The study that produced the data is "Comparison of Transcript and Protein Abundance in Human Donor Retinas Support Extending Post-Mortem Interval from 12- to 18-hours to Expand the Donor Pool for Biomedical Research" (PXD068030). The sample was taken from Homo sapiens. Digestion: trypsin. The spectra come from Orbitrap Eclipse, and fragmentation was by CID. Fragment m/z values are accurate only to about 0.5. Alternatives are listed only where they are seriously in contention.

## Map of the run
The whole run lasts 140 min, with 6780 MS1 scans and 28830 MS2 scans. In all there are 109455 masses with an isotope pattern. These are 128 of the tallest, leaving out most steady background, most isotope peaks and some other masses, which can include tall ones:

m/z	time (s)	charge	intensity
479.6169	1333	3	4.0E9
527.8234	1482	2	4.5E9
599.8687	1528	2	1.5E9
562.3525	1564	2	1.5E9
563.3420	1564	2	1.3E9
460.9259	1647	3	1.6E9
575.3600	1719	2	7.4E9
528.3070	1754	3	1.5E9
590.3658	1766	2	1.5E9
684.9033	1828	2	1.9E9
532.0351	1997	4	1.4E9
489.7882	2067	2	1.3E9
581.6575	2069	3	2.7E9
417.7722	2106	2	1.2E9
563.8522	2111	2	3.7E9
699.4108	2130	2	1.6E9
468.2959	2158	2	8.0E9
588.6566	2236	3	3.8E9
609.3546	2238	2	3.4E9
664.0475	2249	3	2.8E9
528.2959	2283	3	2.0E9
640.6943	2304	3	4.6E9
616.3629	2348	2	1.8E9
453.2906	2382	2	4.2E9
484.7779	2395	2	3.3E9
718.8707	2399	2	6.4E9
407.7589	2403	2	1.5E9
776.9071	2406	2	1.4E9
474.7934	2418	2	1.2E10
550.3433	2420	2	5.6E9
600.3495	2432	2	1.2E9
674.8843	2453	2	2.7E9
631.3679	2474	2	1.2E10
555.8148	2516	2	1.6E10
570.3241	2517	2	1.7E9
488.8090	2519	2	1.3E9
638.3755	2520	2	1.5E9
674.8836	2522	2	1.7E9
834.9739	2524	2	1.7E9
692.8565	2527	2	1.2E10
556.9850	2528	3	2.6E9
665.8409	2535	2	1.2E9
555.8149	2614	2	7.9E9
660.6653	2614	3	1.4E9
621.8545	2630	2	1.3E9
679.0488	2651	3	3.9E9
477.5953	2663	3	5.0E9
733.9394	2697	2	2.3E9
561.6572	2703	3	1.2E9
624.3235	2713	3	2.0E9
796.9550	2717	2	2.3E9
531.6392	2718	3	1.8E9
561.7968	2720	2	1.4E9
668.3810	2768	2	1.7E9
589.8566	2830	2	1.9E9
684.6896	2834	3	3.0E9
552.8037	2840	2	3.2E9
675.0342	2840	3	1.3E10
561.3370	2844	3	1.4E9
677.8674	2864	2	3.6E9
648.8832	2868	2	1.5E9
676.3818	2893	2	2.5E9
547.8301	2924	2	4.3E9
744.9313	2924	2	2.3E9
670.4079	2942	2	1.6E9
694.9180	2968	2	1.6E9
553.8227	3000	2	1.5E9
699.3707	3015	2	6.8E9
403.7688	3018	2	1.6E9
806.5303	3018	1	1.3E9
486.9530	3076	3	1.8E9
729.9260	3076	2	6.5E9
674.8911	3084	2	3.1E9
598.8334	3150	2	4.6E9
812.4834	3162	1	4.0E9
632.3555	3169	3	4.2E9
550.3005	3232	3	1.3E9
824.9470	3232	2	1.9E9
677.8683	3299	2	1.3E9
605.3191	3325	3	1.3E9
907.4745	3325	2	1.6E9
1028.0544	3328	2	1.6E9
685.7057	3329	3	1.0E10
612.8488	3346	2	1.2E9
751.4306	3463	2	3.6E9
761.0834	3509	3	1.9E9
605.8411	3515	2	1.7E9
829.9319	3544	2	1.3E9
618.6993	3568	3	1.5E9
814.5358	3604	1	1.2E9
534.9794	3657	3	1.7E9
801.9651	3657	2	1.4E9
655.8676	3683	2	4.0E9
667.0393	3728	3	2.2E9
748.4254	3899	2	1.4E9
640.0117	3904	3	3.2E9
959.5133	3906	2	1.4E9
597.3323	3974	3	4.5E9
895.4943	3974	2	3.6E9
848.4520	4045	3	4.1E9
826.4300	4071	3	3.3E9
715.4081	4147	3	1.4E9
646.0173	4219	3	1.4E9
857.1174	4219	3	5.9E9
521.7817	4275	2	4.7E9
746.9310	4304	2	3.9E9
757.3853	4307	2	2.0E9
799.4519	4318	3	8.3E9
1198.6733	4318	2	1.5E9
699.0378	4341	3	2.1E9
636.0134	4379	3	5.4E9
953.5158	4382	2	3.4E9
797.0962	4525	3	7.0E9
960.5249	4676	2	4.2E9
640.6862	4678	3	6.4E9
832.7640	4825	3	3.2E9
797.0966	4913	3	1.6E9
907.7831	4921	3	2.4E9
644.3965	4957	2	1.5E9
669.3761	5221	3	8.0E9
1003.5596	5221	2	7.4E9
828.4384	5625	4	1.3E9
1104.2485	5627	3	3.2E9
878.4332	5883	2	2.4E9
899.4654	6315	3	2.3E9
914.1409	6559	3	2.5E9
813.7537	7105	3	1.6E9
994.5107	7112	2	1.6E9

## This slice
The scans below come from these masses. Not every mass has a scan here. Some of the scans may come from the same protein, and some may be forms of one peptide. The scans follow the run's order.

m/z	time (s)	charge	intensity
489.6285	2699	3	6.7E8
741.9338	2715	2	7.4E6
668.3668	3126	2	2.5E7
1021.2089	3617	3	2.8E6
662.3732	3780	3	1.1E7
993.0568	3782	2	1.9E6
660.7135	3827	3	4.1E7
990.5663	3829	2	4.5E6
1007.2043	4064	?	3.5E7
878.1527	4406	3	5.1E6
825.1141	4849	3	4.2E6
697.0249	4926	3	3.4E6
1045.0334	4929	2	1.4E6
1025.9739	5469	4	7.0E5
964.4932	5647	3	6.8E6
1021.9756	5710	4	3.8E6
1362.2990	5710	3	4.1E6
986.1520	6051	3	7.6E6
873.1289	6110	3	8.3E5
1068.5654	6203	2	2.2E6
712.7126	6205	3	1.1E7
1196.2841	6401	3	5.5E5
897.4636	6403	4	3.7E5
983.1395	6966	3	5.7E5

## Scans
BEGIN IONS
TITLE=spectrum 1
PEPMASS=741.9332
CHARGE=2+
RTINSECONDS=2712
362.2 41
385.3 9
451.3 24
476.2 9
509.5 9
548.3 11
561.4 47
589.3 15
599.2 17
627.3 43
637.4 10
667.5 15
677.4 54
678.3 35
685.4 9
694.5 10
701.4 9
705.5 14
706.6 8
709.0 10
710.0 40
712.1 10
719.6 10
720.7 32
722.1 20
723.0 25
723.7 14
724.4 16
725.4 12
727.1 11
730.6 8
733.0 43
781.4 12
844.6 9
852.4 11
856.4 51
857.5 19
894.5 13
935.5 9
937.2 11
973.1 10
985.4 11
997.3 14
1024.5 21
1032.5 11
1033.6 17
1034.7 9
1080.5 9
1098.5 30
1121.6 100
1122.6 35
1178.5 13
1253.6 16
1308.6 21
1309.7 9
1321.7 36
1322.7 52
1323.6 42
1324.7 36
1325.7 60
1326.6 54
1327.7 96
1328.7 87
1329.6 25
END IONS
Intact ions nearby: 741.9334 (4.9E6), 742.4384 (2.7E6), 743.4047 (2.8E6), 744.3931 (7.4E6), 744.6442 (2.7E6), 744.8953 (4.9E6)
Assigned peaks: b1+ at 362.2; y3+ at 385.3; y11++ at 561.4; b4+ at 627.3; b5+ at 724.4; precursor-H2O++ at 733.0; y8+ at 856.4; y8+ M+1 at 857.5; b8+ at 985.4; y10+ at 1024.5; b9-H2O+ at 1080.5; b9+ at 1098.5; y11+ at 1121.6; y11+ M+1 at 1122.6; b11+ at 1308.6; b11+ M+1 at 1309.7
Candidate: (tmtpro)-GPPAPSSSLPIR - 0.99

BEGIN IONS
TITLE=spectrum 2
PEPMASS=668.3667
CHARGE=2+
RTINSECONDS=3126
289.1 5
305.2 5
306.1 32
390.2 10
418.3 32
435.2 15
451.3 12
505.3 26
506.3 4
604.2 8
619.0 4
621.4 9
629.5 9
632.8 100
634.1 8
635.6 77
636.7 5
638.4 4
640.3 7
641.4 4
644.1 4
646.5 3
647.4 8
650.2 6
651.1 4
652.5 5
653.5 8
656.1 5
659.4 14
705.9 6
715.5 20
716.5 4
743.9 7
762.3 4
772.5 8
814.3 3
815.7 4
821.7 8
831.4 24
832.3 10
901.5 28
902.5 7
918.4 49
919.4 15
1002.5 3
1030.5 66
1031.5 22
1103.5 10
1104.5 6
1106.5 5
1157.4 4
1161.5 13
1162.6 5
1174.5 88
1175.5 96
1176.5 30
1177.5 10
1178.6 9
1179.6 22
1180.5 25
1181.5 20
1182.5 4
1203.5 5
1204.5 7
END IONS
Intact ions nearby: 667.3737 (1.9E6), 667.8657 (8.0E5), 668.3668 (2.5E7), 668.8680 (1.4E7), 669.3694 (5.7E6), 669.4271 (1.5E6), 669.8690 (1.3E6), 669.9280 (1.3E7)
Assigned peaks: y2-NH3+ at 289.1; y2+ at 306.1; a1+ at 390.2; b1+ at 418.3; y3+ at 435.2; b2+ at 505.3; b2+ M+1 at 506.3; y5-NH3+ at 604.2; precursor-H2O++ at 659.4; b4+ at 715.5; b4+ M+1 at 716.5; b5+ at 772.5; y7-NH3+ at 814.3; y7+ at 831.4; y7+ M+1 at 832.3; b6+ at 901.5; b6+ M+1 at 902.5; y8+ at 918.4; y8+ M+1 at 919.4; b7+ at 1030.5; b7+ M+1 at 1031.5; b8+ at 1161.5; b8+ M+1 at 1162.6
Candidate: (tmtpro)-LSPLGEEMR - 0.99

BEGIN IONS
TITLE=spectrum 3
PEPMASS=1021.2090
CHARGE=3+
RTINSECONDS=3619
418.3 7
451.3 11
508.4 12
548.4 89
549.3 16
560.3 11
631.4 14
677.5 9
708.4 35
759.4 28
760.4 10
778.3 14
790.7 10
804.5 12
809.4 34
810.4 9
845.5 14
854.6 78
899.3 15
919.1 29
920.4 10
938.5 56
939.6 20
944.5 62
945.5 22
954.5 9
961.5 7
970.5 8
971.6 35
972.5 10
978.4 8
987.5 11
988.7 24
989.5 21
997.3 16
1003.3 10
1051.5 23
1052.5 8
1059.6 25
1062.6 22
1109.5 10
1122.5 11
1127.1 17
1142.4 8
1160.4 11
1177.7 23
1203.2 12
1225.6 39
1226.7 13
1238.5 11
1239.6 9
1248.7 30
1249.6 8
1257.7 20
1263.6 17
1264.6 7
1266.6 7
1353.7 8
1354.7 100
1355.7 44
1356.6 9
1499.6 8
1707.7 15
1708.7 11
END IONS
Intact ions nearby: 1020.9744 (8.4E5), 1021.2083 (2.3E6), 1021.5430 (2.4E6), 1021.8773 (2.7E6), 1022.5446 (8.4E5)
Assigned peaks: b1+ at 418.3; y1+ at 451.3; b8++ at 508.4; y2+ at 548.4; y2+ M+1 at 549.3; b3+ at 560.3; b4+ at 631.4; y3+ at 708.4; b5+ at 759.4; b5+ M+1 at 760.4; y4+ at 809.4; y4+ M+1 at 810.4; y13-H2O++ at 845.5; y13++ at 854.6; y14++ at 919.1; y5-H2O+ at 920.4; y5+ at 938.5; y5+ M+1 at 939.6; b7+ at 944.5; b7+ M+1 at 945.5; b17-H2O++ at 961.5; b17++ at 970.5; a8+ at 987.5; y6+ at 1051.5; y6+ M+1 at 1052.5; y17++ at 1059.6; b19++ at 1062.6; y7+ at 1122.5; b20++ at 1127.1; b21++ at 1177.7; b10+ at 1225.6; b10+ M+1 at 1226.7; b22++ at 1257.7; y9+ at 1266.6; b11+ at 1354.7; b11+ M+1 at 1355.7; y13+ at 1707.7; y13+ M+1 at 1708.7
Candidate: (tmtpro)-LAAAQGQAPLEPTQDGSAIETC(cam)PK(tmtpro) - 0.99

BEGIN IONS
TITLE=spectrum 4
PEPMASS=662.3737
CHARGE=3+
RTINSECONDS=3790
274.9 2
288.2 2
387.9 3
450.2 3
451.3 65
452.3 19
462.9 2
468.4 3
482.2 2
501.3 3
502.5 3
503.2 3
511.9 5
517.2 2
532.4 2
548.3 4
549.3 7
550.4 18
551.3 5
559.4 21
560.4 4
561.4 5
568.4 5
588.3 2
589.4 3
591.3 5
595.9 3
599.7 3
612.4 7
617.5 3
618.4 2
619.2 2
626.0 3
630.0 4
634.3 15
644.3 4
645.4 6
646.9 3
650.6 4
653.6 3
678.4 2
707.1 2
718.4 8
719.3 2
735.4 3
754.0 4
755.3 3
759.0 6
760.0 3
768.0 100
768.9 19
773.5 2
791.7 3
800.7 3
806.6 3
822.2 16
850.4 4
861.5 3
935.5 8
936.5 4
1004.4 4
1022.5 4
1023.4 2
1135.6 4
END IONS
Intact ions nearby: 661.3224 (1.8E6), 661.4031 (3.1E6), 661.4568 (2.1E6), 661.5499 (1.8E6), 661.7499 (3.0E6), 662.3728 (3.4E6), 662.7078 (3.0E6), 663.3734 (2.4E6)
Assigned peaks: y1+ at 451.3; y1+ M+1 at 452.3; y6++ at 482.2; y2+ at 550.4; y2+ M+1 at 551.3; b8-H2O++ at 559.4; y3+ at 678.4; b11++ or y4-NH3+ at 718.4; y4+ at 735.4; y11++ at 754.0; b12++ at 768.0; b5+ at 822.2; y5+ at 850.4; b6+ at 935.5; b6+ M+1 at 936.5; b7-H2O+ at 1004.4; b7+ at 1022.5; b7+ M+1 at 1023.4; b8+ at 1135.6
Candidate: (tmtpro)-SSLDDLSIDGQVK(tmtpro) - 0.99

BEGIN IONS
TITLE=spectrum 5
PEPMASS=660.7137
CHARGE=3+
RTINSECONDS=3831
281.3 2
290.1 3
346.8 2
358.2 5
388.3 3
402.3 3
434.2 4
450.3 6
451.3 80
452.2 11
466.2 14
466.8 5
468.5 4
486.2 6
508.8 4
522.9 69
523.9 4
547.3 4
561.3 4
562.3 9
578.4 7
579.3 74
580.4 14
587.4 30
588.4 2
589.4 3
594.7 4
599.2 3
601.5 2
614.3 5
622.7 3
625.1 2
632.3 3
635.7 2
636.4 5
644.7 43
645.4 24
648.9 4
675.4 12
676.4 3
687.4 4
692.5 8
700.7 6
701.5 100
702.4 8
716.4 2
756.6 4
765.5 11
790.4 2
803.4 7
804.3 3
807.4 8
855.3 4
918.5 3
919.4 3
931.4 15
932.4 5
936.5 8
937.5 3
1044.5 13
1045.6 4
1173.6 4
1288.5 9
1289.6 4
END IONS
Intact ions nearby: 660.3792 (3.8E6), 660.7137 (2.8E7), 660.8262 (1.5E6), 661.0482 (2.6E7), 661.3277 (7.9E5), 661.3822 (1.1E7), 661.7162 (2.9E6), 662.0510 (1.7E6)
Assigned peaks: y2++ at 290.1; y1+ at 451.3; y1+ M+1 at 452.2; b5++ at 466.2; b6++ at 522.9; b2+ at 547.3; y2-H2O+ at 561.3; y2-NH3+ at 562.3; y2+ at 579.3; y2+ M+1 at 580.4; b7++ at 587.4; y7++ at 589.4; b8++ at 644.7; b3+ at 675.4; b3+ M+1 at 676.4; b9++ at 701.5; b10++ at 765.5; y4-NH3+ at 790.4; b4+ at 803.4; b4+ M+1 at 804.3; y4+ at 807.4; y5-H2O+ at 918.5; b5+ at 931.4; b5+ M+1 at 932.4; y5+ at 936.5; y5+ M+1 at 937.5; b6+ at 1044.5; b6+ M+1 at 1045.6; b7+ at 1173.6; b8+ at 1288.5; b8+ M+1 at 1289.6
Candidate: (tmtpro)-ELQQQIEDLQK(tmtpro) - 0.99

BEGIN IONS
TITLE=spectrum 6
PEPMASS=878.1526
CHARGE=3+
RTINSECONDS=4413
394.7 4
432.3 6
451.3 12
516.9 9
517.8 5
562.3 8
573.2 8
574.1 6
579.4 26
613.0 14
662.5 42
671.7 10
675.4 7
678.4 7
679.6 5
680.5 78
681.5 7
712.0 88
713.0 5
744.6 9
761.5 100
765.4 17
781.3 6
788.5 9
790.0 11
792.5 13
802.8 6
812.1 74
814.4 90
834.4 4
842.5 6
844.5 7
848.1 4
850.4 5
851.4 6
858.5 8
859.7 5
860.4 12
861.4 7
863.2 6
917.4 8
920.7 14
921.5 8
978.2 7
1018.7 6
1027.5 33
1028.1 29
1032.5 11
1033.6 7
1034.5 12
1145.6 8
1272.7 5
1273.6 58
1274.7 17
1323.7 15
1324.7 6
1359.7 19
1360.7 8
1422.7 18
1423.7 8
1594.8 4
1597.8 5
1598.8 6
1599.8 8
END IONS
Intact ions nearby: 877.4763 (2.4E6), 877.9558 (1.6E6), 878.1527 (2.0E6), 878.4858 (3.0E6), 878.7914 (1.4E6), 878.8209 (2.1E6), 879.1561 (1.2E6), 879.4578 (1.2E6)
Assigned peaks: y1+ at 451.3; b6++ at 516.9; b2+ at 562.3; y2+ at 579.4; y9-H2O++ or y9-NH3++ at 671.7; b3+ at 675.4; y3+ at 678.4; y9++ at 680.5; y10++ at 744.6; b4+ at 788.5; y4+ at 792.5; b12-H2O++ at 848.1; y12++ at 858.5; b5+ at 917.4; y5+ at 920.7; b14++ at 978.2; b15-H2O++ at 1018.7; b15++ at 1027.5; b6+ at 1032.5; b6+ M+1 at 1033.6; y6+ at 1034.5; b7+ at 1145.6; b8+ at 1273.6; b8+ M+1 at 1274.7; y9+ at 1359.7; y9+ M+1 at 1360.7; b11+ at 1598.8
Candidate: (tmtpro)-QELIEDLQPDINQNVQK(tmtpro) - 0.99

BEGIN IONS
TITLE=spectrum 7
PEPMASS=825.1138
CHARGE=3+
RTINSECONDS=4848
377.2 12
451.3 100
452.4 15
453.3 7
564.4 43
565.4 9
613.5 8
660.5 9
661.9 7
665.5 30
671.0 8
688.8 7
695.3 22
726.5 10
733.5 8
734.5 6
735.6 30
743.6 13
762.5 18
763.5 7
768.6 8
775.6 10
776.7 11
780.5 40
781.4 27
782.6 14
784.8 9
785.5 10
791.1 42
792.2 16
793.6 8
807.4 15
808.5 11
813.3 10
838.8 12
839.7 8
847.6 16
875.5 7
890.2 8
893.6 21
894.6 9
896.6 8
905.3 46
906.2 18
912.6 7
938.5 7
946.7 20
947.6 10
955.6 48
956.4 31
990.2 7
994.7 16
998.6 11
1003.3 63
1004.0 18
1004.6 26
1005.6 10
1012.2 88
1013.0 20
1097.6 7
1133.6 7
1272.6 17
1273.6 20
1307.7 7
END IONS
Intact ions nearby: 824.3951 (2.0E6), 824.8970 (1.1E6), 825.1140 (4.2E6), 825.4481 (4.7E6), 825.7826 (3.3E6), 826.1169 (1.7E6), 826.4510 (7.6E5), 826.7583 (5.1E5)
Assigned peaks: y1+ at 451.3; y1+ M+1 at 452.4; y2+ at 564.4; y2+ M+1 at 565.4; y8++ at 613.5; y9-H2O++ at 661.9; y3+ at 665.5; y9++ at 671.0; b12++ at 688.8; y10-H2O++ at 726.5; y10++ at 735.6; y4-H2O+ at 762.5; y4+ at 780.5; b14++ at 791.1; b15++ at 847.6; y5-H2O+ at 875.5; y5+ at 893.6; y5+ M+1 at 894.6; b16++ or y13++ at 905.3; b17-H2O++ at 946.7; b17++ at 955.6; b9+ at 1004.6; b9+ M+1 at 1005.6; b18++ at 1012.2; y7+ at 1097.6; b10+ at 1133.6
Candidate: LHDINAQLVEDQGFLDTLK(tmtpro) - 0.99

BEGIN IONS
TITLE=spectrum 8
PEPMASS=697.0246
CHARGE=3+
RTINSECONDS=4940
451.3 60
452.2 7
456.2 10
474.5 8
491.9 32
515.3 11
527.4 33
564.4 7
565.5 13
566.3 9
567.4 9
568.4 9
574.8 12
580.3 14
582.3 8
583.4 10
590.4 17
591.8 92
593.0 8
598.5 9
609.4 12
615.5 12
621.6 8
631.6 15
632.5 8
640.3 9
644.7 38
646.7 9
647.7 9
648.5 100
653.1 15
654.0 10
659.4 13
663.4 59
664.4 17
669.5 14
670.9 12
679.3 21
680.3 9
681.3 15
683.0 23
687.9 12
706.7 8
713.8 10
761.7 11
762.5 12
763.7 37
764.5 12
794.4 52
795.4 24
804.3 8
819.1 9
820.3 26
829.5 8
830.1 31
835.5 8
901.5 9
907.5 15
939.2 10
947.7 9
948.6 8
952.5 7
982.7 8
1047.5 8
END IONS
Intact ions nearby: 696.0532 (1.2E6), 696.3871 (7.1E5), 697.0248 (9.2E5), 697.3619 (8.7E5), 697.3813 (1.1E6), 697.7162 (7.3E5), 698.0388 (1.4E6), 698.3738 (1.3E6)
Assigned peaks: a2+ or b7++ at 527.4; b8++ at 591.8; y11++ at 646.7; b9++ at 648.5; y5+ at 663.4; y5+ M+1 at 664.4; b11++ at 762.5; y6+ at 794.4; y6+ M+1 at 795.4; y7+ at 907.5; b6+ at 982.7
Candidate: (tmtpro)-SYENLAAEIMPVEYR - 0.90

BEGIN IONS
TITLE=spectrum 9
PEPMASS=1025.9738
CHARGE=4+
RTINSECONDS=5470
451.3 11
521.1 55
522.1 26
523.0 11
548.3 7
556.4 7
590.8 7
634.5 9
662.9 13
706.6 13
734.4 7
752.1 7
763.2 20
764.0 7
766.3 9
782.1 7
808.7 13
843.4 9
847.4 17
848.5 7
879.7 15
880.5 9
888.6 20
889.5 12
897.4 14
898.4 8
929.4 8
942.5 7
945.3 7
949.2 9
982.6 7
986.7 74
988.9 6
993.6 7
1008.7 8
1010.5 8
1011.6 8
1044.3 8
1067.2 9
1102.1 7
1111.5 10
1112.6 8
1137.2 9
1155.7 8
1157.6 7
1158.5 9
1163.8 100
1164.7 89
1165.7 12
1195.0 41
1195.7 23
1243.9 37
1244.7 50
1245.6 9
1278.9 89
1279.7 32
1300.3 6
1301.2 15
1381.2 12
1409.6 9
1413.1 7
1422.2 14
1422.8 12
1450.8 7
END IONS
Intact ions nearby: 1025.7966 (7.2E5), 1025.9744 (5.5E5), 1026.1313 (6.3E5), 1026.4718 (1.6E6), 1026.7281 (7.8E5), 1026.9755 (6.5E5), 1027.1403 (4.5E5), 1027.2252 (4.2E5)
Assigned peaks: b2+ at 521.1; b2+ M+1 at 522.1; y4+ at 548.3; b4+ at 734.4; y12++ at 782.1; b5+ at 847.4; b5+ M+1 at 848.5; y7+ at 897.4; y7+ M+1 at 898.4; b6+ at 1010.5; y8+ at 1044.3; b7+ at 1111.5; b7+ M+1 at 1112.6; y9+ at 1157.6; y19++ at 1163.8; y20++ at 1243.9; y21++ at 1300.3
Candidate: (tmtpro)-DTVNLYTSSGC(cam)LC(cam)PPLNVNEEYIIM(ox)GYEDEER - 0.90

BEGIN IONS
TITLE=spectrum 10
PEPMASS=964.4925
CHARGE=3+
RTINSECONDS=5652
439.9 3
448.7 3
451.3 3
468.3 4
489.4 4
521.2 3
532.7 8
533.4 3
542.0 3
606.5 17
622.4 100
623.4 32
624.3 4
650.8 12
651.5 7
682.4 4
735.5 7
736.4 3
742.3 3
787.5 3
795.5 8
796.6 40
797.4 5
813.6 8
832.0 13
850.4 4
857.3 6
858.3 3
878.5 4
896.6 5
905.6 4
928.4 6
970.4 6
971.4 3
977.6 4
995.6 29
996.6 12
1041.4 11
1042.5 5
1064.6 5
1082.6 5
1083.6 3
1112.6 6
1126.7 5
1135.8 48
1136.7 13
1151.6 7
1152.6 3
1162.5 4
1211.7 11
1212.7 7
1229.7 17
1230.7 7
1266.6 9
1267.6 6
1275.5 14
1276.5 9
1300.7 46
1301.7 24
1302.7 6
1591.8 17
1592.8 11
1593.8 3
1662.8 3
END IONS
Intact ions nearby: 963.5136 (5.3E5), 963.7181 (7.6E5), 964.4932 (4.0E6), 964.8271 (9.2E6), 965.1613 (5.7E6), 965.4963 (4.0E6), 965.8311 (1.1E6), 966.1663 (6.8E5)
Assigned peaks: y4-NH3+ at 451.3; y6+ at 622.4; y6+ M+1 at 623.4; b9++ at 650.8; b3+ at 682.4; y7+ at 735.5; y7+ M+1 at 736.4; y15-H2O++ at 787.5; b4+ at 795.5; y15++ at 796.6; b12++ at 813.6; y16++ at 832.0; y8+ at 850.4; b5-H2O+ at 878.5; b5+ at 896.6; y17++ at 905.6; b6-H2O+ at 977.6; b6+ at 995.6; b6+ M+1 at 996.6; b7-H2O+ at 1064.6; b7+ at 1082.6; b7+ M+1 at 1083.6; b18-H2O++ at 1126.7; b18++ at 1135.8; y11+ at 1151.6; y11+ M+1 at 1152.6; b8-H2O+ at 1211.7; b8+ at 1229.7; b8+ M+1 at 1230.7; y12+ at 1266.6; y12+ M+1 at 1267.6; b9+ at 1300.7; b9+ M+1 at 1301.7; y15+ at 1591.8; y15+ M+1 at 1592.8; y16+ at 1662.8
Candidate: (tmtpro)-YVDLTVSFAPDIDGDEDLPGPPVR - 0.99

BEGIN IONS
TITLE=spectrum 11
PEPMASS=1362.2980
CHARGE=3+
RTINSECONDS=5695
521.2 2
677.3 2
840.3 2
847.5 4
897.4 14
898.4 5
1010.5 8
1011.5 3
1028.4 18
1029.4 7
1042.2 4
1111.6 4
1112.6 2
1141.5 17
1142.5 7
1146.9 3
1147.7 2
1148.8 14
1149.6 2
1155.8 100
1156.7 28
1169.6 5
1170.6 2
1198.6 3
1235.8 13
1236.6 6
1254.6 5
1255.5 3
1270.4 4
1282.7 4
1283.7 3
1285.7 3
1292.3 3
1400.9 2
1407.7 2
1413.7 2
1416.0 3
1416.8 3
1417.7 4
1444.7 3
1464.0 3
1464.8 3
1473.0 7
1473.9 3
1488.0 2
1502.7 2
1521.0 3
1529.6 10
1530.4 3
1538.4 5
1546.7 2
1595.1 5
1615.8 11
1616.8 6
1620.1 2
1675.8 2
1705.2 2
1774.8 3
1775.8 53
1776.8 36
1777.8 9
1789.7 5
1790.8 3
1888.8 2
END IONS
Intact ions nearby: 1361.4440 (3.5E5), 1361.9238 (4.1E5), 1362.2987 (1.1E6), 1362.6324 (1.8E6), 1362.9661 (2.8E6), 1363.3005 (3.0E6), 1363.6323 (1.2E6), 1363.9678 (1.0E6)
Relative to scan 9, the neutral mass is about 15.99 Da lighter. Shared peaks include scan 9's b2+, b5+, b6+, b7+ and y7+. Shifted by that mass, divided by the ion's charge: scan 9's y8+ to 1028.4, y9+ to 1141.5, y19++ to 1155.8, y20++ to 1235.8, y21++ to 1292.3.
Assigned peaks: b2+ at 521.2; y5+ at 677.3; y6+ at 840.3; b5+ at 847.5; y7+ at 897.4; y7+ M+1 at 898.4; b6+ at 1010.5; b6+ M+1 at 1011.5; y8+ at 1028.4; y8+ M+1 at 1029.4; b16++ at 1042.2; b7+ at 1111.6; b7+ M+1 at 1112.6; y9+ at 1141.5; y9+ M+1 at 1142.5; b18++ at 1148.8; y19++ at 1155.8; b8+ at 1198.6; y20++ at 1235.8; y10+ at 1254.6; y10+ M+1 at 1255.5; b9+ at 1285.7; y21++ at 1292.3; y23++ at 1400.9; y11+ at 1417.7; b11+ at 1502.7; y12+ at 1546.7; b12+ at 1615.8; b12+ M+1 at 1616.8; y13+ at 1675.8; b13+ at 1775.8; b13+ M+1 at 1776.8; y14+ at 1789.7; y14+ M+1 at 1790.8; y15+ at 1888.8
Candidate: (tmtpro)-DTVNLYTSSGC(cam)LC(cam)PPLNVNEEYIIMGYEDEER - 0.99

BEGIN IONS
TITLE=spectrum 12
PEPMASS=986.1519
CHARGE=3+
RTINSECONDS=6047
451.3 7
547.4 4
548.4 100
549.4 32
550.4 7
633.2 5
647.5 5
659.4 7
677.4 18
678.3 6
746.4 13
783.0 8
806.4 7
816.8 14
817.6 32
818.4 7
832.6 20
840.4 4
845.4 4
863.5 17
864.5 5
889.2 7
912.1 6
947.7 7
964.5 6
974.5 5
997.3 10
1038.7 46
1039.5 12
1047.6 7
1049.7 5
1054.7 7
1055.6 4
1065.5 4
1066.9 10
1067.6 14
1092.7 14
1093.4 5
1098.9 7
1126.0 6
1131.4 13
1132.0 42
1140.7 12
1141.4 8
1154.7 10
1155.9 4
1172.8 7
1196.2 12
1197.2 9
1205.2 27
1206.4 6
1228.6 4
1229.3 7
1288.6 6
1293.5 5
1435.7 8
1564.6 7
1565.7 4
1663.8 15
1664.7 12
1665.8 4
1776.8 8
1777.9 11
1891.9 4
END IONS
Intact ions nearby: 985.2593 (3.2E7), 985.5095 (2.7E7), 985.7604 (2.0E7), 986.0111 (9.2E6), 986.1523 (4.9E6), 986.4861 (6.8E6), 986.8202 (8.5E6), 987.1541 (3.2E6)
Assigned peaks: y1+ at 451.3; b2-H2O+ at 547.4; y2+ at 548.4; y2+ M+1 at 549.4; y9++ at 647.5; y3-H2O+ at 659.4; y3+ at 677.4; y3+ M+1 at 678.3; b10++ at 783.0; y4+ at 806.4; b11++ at 832.6; b4+ at 840.4; y5-H2O+ at 845.4; y5+ at 863.5; y5+ M+1 at 864.5; b12++ at 889.2; y6+ at 964.5; b14++ at 997.3; b15-H2O++ at 1038.7; y7+ at 1065.5; b16-H2O++ at 1066.9; b17-H2O++ or a7+ at 1131.4; b17++ at 1140.7; b7-H2O+ at 1141.4; b18-H2O++ at 1196.2; b18++ at 1205.2; b8+ at 1288.6; y9+ at 1293.5; b9+ at 1435.7; b10+ at 1564.6; b10+ M+1 at 1565.7; b11+ at 1663.8; b11+ M+1 at 1664.7; b12+ at 1776.8; b12+ M+1 at 1777.9; b13+ at 1891.9
Candidate: (tmtpro)-LFC(cam)DFGDEFEVLDTTGEEPK(tmtpro) - 0.99

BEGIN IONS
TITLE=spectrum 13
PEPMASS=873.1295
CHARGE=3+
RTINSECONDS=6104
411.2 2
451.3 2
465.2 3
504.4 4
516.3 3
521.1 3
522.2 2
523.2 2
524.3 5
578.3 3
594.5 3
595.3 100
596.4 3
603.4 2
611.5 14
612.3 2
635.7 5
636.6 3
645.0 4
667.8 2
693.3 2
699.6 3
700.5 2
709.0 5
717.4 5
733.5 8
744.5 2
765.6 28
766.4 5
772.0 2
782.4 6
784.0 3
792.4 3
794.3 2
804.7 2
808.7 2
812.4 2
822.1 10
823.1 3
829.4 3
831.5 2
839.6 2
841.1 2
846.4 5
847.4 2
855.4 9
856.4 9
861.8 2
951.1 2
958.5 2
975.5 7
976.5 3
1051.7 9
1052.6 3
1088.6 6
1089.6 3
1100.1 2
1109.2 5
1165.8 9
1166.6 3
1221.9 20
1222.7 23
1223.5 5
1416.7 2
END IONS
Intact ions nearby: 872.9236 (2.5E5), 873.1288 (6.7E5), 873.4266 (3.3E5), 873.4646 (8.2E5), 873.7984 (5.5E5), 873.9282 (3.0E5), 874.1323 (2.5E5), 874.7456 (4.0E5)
Assigned peaks: y4+ at 516.3; y5+ at 603.4; b10++ at 709.0; y6+ at 717.4; b4+ at 733.5; y13++ or b11++ at 765.6; b12++ at 822.1; y7-NH3+ at 829.4; y7+ at 846.4; y7+ M+1 at 847.4; b14++ at 951.1; y8+ at 975.5; y8+ M+1 at 976.5; b16++ at 1051.7; b17++ at 1109.2; b18++ at 1165.8; b19++ at 1221.9; b10+ at 1416.7
Candidate: (tmtpro)-AM(ox)PLPEEVTQILEENSDLIR - 0.90

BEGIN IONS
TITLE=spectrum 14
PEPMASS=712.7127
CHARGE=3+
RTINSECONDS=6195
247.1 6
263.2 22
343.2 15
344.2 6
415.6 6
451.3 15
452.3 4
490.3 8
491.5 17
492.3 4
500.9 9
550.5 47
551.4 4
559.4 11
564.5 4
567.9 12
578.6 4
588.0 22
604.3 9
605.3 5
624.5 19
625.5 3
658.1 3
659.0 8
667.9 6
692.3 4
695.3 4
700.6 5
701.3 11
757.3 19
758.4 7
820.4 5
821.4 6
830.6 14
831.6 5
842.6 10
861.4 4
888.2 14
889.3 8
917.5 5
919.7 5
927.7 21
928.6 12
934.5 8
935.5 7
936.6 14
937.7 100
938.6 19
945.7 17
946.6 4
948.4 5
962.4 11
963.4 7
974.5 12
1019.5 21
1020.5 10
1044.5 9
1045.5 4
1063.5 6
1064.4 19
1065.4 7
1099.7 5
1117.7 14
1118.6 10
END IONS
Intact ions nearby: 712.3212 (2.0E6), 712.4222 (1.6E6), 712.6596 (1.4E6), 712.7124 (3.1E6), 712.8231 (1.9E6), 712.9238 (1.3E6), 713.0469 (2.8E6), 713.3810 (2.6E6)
Assigned peaks: y2+ at 263.2; b8-H2O++ at 550.5; b8++ at 559.4; b9++ at 588.0; b3+ at 604.3; b11++ or y13-H2O++ at 701.3; b5+ at 830.6; b5+ M+1 at 831.6; b14++ at 888.2; b6+ at 917.5; b15++ at 937.7; y8+ at 962.4; y8+ M+1 at 963.4; y9+ at 1019.5; y9+ M+1 at 1020.5; b8-H2O+ at 1099.7; b8+ at 1117.7
Candidate: (tmtpro)-AEVLISTVGPEDC(cam)VVPF - 0.90

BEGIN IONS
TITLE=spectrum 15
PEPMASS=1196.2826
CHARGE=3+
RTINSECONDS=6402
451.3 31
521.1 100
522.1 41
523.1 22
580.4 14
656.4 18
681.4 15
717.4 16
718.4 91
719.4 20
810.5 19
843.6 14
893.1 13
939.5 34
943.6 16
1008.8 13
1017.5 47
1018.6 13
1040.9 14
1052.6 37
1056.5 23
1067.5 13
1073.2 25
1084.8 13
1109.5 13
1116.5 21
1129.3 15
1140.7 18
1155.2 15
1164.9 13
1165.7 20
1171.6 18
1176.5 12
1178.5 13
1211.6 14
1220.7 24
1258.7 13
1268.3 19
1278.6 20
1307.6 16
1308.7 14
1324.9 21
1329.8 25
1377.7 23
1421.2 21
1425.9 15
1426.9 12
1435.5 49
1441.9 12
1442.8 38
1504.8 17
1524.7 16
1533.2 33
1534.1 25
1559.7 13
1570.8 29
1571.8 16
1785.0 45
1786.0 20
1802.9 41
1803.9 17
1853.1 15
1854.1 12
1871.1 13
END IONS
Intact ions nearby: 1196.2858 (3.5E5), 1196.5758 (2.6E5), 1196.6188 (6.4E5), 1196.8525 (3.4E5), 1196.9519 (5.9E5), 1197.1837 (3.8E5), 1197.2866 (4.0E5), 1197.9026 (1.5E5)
Assigned peaks: y1+ at 451.3; y2+ at 580.4; y3+ at 681.4; b4+ at 718.4; b4+ M+1 at 719.4; y4+ at 810.5; b13++ at 843.6; b14++ at 893.1; y5+ at 939.5; b6+ at 943.6; y6+ at 1052.6; b7+ at 1056.5; y15++ at 1073.2; b18++ at 1155.2; y7+ at 1165.7; b8+ at 1171.6; b19++ at 1211.6; b9+ at 1258.7; b20++ at 1268.3; b21++ at 1324.9; b10+ at 1329.8; y21-H2O++ at 1377.7; y22++ at 1435.5; y9+ at 1441.9; b11+ at 1442.8; b12+ at 1570.8; b12+ M+1 at 1571.8; b14+ at 1785.0; b14+ M+1 at 1786.0; y12+ at 1802.9; y12+ M+1 at 1803.9
Candidate: (tmtpro)-GDLQPQLDSALQDVN(deam)DMYLLLEETEK(tmtpro) - 0.85; or (tmtpro)-GDLQPQLDSALQ(deam)DVNDMYLLLEETEK(tmtpro) - 0.05

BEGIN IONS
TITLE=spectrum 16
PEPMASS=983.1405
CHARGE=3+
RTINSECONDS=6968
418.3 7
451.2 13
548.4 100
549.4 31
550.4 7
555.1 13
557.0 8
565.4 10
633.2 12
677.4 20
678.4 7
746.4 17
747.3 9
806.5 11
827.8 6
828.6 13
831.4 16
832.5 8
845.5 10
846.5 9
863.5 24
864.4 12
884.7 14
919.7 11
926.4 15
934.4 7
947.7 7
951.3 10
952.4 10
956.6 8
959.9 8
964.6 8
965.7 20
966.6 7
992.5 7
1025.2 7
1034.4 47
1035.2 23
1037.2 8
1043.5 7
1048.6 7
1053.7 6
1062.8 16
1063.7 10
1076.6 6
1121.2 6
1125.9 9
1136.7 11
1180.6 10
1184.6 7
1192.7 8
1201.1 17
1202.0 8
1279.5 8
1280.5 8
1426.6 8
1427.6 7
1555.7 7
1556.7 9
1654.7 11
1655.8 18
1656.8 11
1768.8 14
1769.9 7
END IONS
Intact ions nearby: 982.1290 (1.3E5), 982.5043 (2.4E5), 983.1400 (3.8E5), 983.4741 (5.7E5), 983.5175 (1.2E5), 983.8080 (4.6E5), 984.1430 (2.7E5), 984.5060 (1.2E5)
Relative to scan 12, this peptide measures about 9.03 Da lighter. Shared peaks include that scan's y1+, y2+, y3+, y4+, y5+ and y6+. Moved by the same mass: that scan's b4+ to 831.4, b8+ to 1279.5, b9+ to 1426.6, b10+ to 1555.7, b11+ to 1654.7.
Assigned peaks: b1+ at 418.3; y1+ at 451.2; y2+ at 548.4; y2+ M+1 at 549.4; b2+ at 565.4; y3+ at 677.4; y3+ M+1 at 678.4; y4+ at 806.5; b11++ at 827.8; b4+ at 831.4; b4+ M+1 at 832.5; y5-H2O+ at 845.5; y5+ at 863.5; y5+ M+1 at 864.4; b12++ at 884.7; y6+ at 964.6; b14++ at 992.5; b15-H2O++ at 1034.4; b15++ at 1043.5; y7-NH3+ at 1048.6; y8+ at 1180.6; b8+ at 1279.5; b8+ M+1 at 1280.5; b9+ at 1426.6; b9+ M+1 at 1427.6; b10+ at 1555.7; b11+ at 1654.7
Candidate: (tmtpro)-LFC(triox)DFGDEFEVLDTTGEEPK(tmtpro) - 0.85

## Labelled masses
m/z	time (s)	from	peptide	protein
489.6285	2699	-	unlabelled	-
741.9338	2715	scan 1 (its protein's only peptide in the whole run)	(tmtpro)-GPPAPSSSLPIR	CTDP1 (rests on one peptide)
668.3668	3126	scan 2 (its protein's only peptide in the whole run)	(tmtpro)-LSPLGEEMR	APOA1 (rests on one peptide)
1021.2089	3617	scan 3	(tmtpro)-LAAAQGQAPLEPTQDGSAIETC(cam)PK(tmtpro)	EFL1
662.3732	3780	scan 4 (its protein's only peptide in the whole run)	(tmtpro)-SSLDDLSIDGQVK(tmtpro)	ABHD6 (rests on one peptide)
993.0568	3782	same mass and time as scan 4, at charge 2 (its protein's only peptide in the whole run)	(tmtpro)-SSLDDLSIDGQVK(tmtpro)	ABHD6 (rests on one peptide)
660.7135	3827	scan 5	(tmtpro)-ELQQQIEDLQK(tmtpro)	HOOK1
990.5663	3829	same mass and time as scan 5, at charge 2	(tmtpro)-ELQQQIEDLQK(tmtpro)	HOOK1
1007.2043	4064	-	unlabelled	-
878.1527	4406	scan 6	(tmtpro)-QELIEDLQPDINQNVQK(tmtpro)	HOOK1
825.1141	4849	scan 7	LHDINAQLVEDQGFLDTLK(tmtpro)	AP1B1
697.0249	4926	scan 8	(tmtpro)-SYENLAAEIMPVEYR	HOOK1
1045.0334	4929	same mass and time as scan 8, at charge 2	(tmtpro)-SYENLAAEIMPVEYR	HOOK1
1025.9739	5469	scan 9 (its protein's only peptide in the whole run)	(tmtpro)-DTVNLYTSSGC(cam)LC(cam)PPLNVNEEYIIM(ox)GYEDEER	FRZB (rests on one peptide)
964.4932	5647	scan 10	(tmtpro)-YVDLTVSFAPDIDGDEDLPGPPVR	UBA6
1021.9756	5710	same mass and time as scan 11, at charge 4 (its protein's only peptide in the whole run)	(tmtpro)-DTVNLYTSSGC(cam)LC(cam)PPLNVNEEYIIMGYEDEER	FRZB (rests on one peptide)
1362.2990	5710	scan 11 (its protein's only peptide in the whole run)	(tmtpro)-DTVNLYTSSGC(cam)LC(cam)PPLNVNEEYIIMGYEDEER	FRZB (rests on one peptide)
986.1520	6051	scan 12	(tmtpro)-LFC(cam)DFGDEFEVLDTTGEEPK(tmtpro)	UBA6
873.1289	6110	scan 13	(tmtpro)-AM(ox)PLPEEVTQILEENSDLIR	EFL1
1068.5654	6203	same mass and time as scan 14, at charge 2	(tmtpro)-AEVLISTVGPEDC(cam)VVPF	MARS1
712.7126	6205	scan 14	(tmtpro)-AEVLISTVGPEDC(cam)VVPF	MARS1
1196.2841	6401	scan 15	(tmtpro)-GDLQPQLDSALQDVN(deam)DMYLLLEETEK(tmtpro) (site uncertain)	MTSS2
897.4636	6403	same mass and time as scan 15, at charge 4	(tmtpro)-GDLQPQLDSALQDVN(deam)DMYLLLEETEK(tmtpro) (site uncertain)	MTSS2
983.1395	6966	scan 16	(tmtpro)-LFC(triox)DFGDEFEVLDTTGEEPK(tmtpro)	UBA6

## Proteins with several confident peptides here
- Scans 3 and 13: 2 peptides of Elongation factor-like GTPase 1 (EFL1, Q7Z2Z2). These scans cover residues 453-476 and 755-774 of its 1120 residues.
- Scans 5, 6 and 8: 3 peptides of Protein Hook homolog 1 (HOOK1, Q9UJC3). These scans cover residues 450-464, 519-529 and 568-584 of its 728 residues.
- Scans 10, 12 and 16: 2 peptides of Ubiquitin-like modifier-activating enzyme 6 (UBA6, A0AVT1). These scans cover residues 195-214 and 1021-1044 of its 1052 residues.